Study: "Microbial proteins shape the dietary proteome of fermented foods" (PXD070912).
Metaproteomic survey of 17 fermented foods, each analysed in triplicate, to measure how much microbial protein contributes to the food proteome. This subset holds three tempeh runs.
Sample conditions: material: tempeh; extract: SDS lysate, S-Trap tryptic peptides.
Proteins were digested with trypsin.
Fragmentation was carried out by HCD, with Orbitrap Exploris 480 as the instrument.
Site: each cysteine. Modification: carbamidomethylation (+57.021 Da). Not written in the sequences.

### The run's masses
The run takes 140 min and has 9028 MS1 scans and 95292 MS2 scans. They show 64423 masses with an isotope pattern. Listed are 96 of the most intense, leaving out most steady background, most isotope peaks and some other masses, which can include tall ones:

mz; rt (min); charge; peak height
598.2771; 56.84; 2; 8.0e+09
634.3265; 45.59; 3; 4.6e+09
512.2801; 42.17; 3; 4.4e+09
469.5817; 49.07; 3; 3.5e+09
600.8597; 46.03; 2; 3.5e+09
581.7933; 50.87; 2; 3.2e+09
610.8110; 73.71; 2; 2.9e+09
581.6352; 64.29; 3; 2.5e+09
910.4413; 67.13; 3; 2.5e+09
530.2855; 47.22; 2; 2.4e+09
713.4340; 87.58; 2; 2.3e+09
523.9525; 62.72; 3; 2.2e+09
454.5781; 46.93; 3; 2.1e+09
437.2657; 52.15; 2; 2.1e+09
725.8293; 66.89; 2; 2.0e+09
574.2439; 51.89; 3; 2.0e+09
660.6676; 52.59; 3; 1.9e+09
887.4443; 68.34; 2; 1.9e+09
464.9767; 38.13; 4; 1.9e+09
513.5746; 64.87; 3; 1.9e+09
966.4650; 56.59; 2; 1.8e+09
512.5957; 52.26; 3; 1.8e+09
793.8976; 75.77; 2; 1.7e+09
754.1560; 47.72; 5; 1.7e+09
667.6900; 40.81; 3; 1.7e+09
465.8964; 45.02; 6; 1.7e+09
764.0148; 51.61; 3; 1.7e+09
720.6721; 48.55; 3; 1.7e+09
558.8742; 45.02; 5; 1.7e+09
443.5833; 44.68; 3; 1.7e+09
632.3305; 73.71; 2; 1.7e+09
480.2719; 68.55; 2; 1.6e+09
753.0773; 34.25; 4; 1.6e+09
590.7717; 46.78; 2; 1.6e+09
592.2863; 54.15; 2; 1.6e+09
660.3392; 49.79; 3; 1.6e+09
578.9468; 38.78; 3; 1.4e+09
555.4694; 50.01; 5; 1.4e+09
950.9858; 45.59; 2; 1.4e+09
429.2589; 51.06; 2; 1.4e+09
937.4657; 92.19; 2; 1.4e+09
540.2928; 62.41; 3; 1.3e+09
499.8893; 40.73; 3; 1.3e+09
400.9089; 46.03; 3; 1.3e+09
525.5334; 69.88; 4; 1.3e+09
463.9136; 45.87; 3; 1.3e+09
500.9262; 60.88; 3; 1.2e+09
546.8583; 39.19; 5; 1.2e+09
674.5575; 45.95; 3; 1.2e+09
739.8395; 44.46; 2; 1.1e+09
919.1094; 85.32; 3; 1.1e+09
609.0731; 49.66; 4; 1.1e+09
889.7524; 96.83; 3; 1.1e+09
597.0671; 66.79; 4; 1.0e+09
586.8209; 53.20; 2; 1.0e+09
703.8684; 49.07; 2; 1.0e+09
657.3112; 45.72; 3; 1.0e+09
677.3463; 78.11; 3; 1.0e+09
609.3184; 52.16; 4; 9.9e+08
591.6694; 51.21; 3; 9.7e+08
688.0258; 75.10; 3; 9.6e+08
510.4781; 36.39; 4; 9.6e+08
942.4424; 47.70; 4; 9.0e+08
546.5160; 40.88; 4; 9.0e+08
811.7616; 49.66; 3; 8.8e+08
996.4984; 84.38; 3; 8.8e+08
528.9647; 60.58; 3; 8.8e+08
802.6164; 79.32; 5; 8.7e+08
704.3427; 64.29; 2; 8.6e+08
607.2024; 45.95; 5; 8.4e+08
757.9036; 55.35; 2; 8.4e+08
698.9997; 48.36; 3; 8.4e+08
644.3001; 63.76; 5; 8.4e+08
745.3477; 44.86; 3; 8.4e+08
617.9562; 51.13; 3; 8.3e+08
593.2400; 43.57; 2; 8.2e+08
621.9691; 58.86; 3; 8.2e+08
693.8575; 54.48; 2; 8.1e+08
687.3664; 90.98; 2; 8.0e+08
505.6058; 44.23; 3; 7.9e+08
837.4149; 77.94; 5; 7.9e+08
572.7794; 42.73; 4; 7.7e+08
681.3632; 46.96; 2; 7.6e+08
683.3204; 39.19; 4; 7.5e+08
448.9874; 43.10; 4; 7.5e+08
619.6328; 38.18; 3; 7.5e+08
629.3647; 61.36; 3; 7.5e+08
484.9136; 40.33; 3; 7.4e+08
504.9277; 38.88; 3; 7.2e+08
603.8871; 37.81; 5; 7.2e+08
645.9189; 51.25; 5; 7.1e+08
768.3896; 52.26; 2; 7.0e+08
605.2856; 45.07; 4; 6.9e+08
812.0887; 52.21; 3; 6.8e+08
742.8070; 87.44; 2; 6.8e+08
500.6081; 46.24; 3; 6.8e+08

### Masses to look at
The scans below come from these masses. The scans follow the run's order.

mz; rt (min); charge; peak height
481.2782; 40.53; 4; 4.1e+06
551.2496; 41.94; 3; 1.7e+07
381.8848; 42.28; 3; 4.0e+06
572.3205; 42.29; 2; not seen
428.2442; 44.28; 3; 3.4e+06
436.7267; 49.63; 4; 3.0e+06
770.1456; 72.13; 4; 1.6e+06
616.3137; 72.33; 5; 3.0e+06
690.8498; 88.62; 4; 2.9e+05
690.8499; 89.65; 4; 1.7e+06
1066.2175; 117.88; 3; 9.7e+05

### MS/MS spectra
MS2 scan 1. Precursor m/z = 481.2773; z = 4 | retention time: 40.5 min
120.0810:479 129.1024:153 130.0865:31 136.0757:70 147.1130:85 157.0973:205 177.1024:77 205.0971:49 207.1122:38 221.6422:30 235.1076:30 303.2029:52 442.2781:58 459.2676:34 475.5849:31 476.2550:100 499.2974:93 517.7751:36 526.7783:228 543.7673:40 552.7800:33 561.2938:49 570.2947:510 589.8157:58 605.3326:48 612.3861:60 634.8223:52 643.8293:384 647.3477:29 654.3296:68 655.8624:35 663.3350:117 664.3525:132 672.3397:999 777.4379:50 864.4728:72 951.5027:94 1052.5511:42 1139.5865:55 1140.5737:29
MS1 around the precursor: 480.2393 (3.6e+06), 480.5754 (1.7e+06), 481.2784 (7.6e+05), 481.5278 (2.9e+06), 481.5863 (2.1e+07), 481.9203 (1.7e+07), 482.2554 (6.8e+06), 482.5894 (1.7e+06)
Potential peptides:
- KVREPKEENVTLGPAVR (90%)
Peaks accounted for:
ion	m/z
y4	442.2781
y4 2+	221.6422
y5	499.2974
y6	612.3861
b10 2+	605.3326
b11 2+	655.8624
b11-NH3 2+	647.3477
Probable second peptide in the scan: VGFSTSSLHSHGVK/3 at m/z 481.58, with y1 147.1130, b2 157.0973, y3 303.2029, y6 664.3525, y7 777.4379, y8 864.4728, y9 951.5027, y10 1052.5511, y11 1139.5865

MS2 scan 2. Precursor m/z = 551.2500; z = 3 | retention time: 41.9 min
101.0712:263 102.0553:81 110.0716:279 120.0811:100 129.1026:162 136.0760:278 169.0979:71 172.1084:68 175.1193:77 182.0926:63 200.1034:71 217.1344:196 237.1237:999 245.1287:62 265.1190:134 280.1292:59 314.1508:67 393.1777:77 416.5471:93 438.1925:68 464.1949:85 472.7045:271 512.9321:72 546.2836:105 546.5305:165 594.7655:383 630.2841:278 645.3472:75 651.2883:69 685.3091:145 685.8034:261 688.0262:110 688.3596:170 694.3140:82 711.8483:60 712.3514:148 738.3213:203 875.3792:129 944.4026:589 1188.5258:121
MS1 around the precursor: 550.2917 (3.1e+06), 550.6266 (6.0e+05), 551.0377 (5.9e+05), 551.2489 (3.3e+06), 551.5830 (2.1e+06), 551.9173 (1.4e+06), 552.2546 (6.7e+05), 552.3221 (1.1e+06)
Potential peptides:
- ETKMGEYSDYATQK at M+1 (55%)
Peaks accounted for:
ion	m/z
y1-H2O	129.1026
a1	102.0553
immonium Q	101.0712
immonium Y	136.0760

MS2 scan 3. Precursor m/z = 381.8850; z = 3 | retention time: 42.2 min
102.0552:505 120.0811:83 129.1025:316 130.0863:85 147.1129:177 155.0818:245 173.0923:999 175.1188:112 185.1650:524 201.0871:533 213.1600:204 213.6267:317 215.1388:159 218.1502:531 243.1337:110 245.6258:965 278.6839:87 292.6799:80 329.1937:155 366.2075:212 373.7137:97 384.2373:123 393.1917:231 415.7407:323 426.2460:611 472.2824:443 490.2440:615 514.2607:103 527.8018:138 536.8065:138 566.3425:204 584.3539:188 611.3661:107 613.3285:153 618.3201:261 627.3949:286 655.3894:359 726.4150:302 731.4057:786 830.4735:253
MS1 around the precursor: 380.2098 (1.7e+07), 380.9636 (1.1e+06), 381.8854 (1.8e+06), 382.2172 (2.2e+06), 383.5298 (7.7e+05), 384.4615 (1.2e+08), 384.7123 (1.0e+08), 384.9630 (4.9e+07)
Potential peptides:
- AELVLERDAK (99%)
Peaks accounted for:
ion	m/z
y1	147.1129
y2	218.1502
y5	618.3201
y6	731.4057
y6 2+	366.2075
y7	830.4735
y7 2+	415.7407
y8 2+	472.2824
y9 2+	536.8065
b2	201.0871
y1-H2O	129.1025
y1-NH3	130.0863
y9-H2O 2+	527.8018
a2	173.0923
int(LV-CO)	185.1650
int(LV)	213.1600
int(EL-CO)	215.1388
int(EL)	243.1337
int(LERD)	514.2607
immonium E	102.0552
Probable second peptide in the scan: GGLRVTAPAM[+15.9949]R/3 at m/z 382.21, with y1 175.1188, b4 384.2373, y3 393.1917, y4 490.2440, b6 584.3539, b7 655.3894

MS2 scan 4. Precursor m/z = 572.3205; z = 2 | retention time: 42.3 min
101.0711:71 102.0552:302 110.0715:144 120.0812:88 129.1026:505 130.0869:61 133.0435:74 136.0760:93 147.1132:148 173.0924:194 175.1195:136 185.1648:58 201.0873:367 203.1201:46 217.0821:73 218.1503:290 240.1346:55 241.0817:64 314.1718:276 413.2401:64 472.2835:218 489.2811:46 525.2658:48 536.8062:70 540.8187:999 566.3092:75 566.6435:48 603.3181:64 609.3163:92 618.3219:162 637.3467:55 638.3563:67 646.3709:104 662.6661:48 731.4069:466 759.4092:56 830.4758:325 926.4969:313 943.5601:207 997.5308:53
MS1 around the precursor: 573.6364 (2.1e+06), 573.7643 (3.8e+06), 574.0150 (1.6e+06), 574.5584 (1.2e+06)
The same neutral mass as scan 3, at another charge and at about the same time. The peaks in common include scan 3's b2, y1, y2, y5, y6, y7, y8 2+ and y9 2+.
Potential peptides:
- AELVLERDAK (99%)
Peaks accounted for:
ion	m/z
y1	147.1132
y2	218.1503
y4	489.2811
y5	618.3219
y6	731.4069
y7	830.4758
y8	943.5601
y8 2+	472.2835
y9 2+	536.8062
b2	201.0873
b3	314.1718
b4	413.2401
b8	926.4969
b9	997.5308
y1-H2O	129.1026
y1-NH3	130.0869
a2	173.0924
immonium E	102.0552

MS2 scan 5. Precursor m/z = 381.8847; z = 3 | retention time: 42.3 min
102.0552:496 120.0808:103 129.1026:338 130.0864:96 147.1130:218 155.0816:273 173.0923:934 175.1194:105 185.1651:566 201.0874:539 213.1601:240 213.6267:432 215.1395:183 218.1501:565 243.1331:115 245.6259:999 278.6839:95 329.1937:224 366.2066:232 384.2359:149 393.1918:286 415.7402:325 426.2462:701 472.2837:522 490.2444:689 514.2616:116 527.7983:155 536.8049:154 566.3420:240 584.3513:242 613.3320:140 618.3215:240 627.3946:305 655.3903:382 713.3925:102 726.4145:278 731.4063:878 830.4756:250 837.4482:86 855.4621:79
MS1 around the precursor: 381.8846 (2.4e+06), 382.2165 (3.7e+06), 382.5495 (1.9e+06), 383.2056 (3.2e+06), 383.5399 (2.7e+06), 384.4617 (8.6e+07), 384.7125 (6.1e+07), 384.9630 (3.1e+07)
The same precursor as scan 3 and at about the same time. Recurring here: scan 3's y2, y5, y6, y6 2+, y7, y7 2+, y8 2+ and y9 2+.
Potential peptides:
- AELVLERDAK (99%)
Peaks accounted for:
ion	m/z
y1	147.1130
y2	218.1501
y5	618.3215
y6	731.4063
y6 2+	366.2066
y7	830.4756
y7 2+	415.7402
y8 2+	472.2837
y9 2+	536.8049
b2	201.0874
y1-H2O	129.1026
y1-NH3	130.0864
y6-H2O	713.3925
y9-H2O 2+	527.7983
a2	173.0923
int(LERD)	514.2616
immonium E	102.0552
Probable second peptide in the scan: GGLRVTAPAM[+15.9949]R/3 at m/z 382.21, with y1 175.1194, b4 384.2359, y3 393.1918, y4 490.2444, b6 584.3513, b7 655.3903

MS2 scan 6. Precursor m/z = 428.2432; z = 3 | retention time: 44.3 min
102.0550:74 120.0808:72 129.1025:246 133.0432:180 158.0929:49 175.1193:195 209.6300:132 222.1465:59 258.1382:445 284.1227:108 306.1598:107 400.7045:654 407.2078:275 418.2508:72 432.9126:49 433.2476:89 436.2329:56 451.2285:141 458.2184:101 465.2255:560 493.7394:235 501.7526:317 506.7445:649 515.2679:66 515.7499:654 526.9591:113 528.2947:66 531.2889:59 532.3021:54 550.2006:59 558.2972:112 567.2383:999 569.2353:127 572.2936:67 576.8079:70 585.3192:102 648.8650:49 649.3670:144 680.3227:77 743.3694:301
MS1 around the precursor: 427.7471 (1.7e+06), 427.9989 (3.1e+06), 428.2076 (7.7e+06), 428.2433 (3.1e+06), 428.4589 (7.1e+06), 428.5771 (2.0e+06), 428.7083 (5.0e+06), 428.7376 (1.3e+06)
Potential peptides:
- LNALKPDNRIE (80%)
Peaks accounted for:
ion	m/z
y4	531.2889
y6	743.3694
y7 2+	436.2329
y9 2+	528.2947
y10 2+	585.3192
y10-NH3 2+	576.8079
immonium E	102.0550

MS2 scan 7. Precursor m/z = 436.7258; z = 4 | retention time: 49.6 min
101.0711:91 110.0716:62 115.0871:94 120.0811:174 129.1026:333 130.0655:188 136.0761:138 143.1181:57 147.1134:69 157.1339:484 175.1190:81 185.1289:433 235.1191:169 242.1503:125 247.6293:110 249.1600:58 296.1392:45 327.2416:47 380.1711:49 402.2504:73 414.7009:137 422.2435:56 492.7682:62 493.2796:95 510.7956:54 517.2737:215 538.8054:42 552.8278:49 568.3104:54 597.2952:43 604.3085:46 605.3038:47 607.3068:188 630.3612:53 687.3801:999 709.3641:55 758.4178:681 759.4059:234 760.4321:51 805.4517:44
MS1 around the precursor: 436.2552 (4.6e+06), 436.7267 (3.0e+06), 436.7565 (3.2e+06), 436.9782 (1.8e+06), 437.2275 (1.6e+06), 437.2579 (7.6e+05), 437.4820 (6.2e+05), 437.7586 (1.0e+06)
Potential peptides:
- PHWTSDSKALQAFQK (90%)
Peaks accounted for:
ion	m/z
y1	147.1134
y3	422.2435
y4	493.2796
y7	805.4517
y9 2+	510.7956
y10 2+	568.3104
b2	235.1191
y1-H2O	129.1026
y5-NH3	604.3085
b5-H2O 2+	296.1392
immonium Q	101.0711
immonium H	110.0716
immonium F	120.0811

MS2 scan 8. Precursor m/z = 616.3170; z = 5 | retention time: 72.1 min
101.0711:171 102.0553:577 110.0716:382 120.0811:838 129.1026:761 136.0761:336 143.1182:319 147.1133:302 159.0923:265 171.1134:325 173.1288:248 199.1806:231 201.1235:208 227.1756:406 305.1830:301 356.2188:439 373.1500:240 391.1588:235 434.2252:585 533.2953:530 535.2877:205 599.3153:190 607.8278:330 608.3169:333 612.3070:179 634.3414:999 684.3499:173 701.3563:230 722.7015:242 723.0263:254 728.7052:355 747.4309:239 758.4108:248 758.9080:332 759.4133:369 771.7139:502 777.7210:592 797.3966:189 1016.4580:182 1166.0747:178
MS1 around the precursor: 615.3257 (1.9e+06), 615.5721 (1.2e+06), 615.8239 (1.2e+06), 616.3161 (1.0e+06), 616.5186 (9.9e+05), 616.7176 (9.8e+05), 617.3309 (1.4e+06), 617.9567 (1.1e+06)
Potential peptides:
- VASDLRDKALATGWSAAHYSTEITVEGTK (90%)
Peaks accounted for:
ion	m/z
y1	147.1133
y3	305.1830
y4	434.2252
y5	533.2953
y6	634.3414
y7	747.4309
y15 2+	797.3966
b2	171.1134
b22 2+	1166.0747
b22 3+	777.7210
y1-H2O	129.1026
a2	143.1182
immonium E	102.0553
immonium H	110.0716
immonium Y	136.0761
immonium W	159.0923

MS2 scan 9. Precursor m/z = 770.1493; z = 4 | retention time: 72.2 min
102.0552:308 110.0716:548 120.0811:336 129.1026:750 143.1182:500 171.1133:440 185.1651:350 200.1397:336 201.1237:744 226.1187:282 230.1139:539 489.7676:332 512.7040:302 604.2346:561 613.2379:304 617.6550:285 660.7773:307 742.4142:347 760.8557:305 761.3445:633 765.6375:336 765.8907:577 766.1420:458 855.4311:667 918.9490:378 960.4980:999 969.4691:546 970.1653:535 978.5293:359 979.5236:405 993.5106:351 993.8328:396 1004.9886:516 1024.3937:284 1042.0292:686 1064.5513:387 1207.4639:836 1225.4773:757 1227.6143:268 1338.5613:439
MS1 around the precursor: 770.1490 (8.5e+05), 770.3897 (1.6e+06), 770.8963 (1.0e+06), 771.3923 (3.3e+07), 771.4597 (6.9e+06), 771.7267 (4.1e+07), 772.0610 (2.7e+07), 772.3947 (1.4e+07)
Potential peptides:
- VASDLRDKALATGWSAAHYSTEITVEGTK (90%)
Peaks accounted for:
ion	m/z
y10	1064.5513
y11	1227.6143
y17 2+	918.9490
y18 2+	969.4691
y19 2+	1004.9886
y28 3+	993.5106
b2	171.1133
b18 3+	617.6550
y1-H2O	129.1026
y9-NH3	960.4980
b20-H2O 2+	1042.0292
a2	143.1182
precursor-H2O 4+	765.6375
precursor-NH3 4+	765.8907
int(ATG)	230.1139
immonium E	102.0552
immonium H	110.0716
precursor-NH3 4+ iso1	766.1420

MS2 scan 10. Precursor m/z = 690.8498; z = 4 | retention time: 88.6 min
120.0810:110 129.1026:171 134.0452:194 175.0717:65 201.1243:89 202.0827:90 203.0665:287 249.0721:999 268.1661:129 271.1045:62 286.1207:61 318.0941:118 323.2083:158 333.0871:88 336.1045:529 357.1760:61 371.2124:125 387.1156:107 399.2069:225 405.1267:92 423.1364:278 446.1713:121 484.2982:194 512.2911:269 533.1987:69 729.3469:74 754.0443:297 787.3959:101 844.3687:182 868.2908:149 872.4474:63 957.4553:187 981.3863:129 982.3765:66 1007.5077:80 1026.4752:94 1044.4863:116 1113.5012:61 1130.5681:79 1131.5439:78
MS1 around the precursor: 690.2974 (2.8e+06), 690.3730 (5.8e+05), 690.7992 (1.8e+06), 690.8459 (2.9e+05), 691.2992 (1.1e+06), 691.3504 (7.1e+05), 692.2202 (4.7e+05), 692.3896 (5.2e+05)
Potential peptides:
- SNSLVPYELHEVADAKAEVIDDFAK (60%)
Peaks accounted for:
ion	m/z
y9	1007.5077
y20 2+	1130.5681
y20 3+	754.0443
b2	202.0827
y1-H2O	129.1026
y2-NH3	201.1243
b3-H2O	271.1045
immonium F	120.0810
Probable second peptide in the scan: LGPMIGCDLSSDD/2 at m/z 690.30, with y1 134.0452, y2 249.0721, b3 268.1661, y3 336.1045, b4 399.2069, y4 423.1364, b5 512.2911, b7 729.3469, b8 844.3687, b9 957.4553, y9 981.3863, b10 1044.4863

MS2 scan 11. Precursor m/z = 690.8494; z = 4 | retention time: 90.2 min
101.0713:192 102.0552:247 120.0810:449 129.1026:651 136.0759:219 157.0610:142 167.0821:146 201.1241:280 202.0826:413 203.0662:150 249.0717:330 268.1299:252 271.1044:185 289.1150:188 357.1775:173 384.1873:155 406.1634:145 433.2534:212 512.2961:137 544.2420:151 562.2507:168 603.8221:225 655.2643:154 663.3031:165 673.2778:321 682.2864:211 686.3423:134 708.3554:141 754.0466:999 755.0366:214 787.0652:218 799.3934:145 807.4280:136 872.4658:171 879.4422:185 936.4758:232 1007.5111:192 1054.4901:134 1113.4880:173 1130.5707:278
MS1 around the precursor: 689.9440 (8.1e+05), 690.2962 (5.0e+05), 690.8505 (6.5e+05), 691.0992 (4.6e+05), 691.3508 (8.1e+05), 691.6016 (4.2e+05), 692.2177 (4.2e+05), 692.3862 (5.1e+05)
Potential peptides:
- SNSLVPYELHEVADAKAEVIDDFAK (90%)
Peaks accounted for:
ion	m/z
y6	708.3554
y7	807.4280
y8	936.4758
y9	1007.5111
y11 2+	603.8221
y16 2+	879.4422
y20 2+	1130.5707
y20 3+	754.0466
y21 3+	787.0652
b2	202.0826
b3	289.1150
b22 3+	799.3934
y1-H2O	129.1026
y2-NH3	201.1241
b3-H2O	271.1044
b4-H2O	384.1873
precursor-H2O 4+	686.3423
int(VADA)	357.1775
immonium E	102.0552
immonium F	120.0810
immonium Y	136.0759

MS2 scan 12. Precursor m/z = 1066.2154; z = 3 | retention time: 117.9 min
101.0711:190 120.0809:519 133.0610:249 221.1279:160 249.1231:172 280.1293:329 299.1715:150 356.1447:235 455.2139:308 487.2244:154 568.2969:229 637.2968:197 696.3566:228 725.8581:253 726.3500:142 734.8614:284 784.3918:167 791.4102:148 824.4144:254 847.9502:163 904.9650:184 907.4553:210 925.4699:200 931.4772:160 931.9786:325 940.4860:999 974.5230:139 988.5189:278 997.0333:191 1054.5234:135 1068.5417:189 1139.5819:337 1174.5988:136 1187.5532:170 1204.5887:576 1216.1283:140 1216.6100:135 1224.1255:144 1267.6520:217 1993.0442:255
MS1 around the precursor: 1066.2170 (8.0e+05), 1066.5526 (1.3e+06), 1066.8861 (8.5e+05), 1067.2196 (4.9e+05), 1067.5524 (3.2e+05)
Potential peptides:
- TNDRPSIGNLAGANSLLNALPEEVIQQTFN (99%)
Peaks accounted for:
ion	m/z
y1	133.0610
y2	280.1293
y5	637.2968
y10	1204.5887
b4	487.2244
b7	784.3918
b10	1068.5417
b11	1139.5819
b13	1267.6520
b15 2+	734.8614
b16 2+	791.4102
b17 2+	847.9502
b18 2+	904.9650
b19 2+	940.4860
b20	1993.0442
b20 2+	997.0333
b23 2+	1174.5988
b24 2+	1224.1255
y10-NH3	1187.5532
b15-H2O 2+	725.8581
b15-NH3 2+	726.3500
b19-H2O 2+	931.4772
b19-NH3 2+	931.9786
b20-NH3 2+	988.5189
int(TF-CO)	221.1279
int(TF)	249.1231
int(NLA)	299.1715
int(PEE)	356.1447
int(PEEV)	455.2139
int(PEEVI)	568.2969
int(PEEVIQ)	696.3566
immonium Q	101.0711
immonium F	120.0809

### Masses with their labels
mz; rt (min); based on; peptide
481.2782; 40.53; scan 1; KVREPKEENVTLGPAVR
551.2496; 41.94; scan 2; ETKMGEYSDYATQK at M+1 (uncertain)
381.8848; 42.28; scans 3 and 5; AELVLERDAK
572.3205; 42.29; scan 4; AELVLERDAK
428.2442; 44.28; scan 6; LNALKPDNRIE (uncertain)
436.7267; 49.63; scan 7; PHWTSDSKALQAFQK
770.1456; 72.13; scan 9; VASDLRDKALATGWSAAHYSTEITVEGTK
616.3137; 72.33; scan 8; VASDLRDKALATGWSAAHYSTEITVEGTK
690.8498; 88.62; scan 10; SNSLVPYELHEVADAKAEVIDDFAK (uncertain)
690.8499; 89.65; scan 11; SNSLVPYELHEVADAKAEVIDDFAK
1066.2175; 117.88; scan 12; TNDRPSIGNLAGANSLLNALPEEVIQQTFN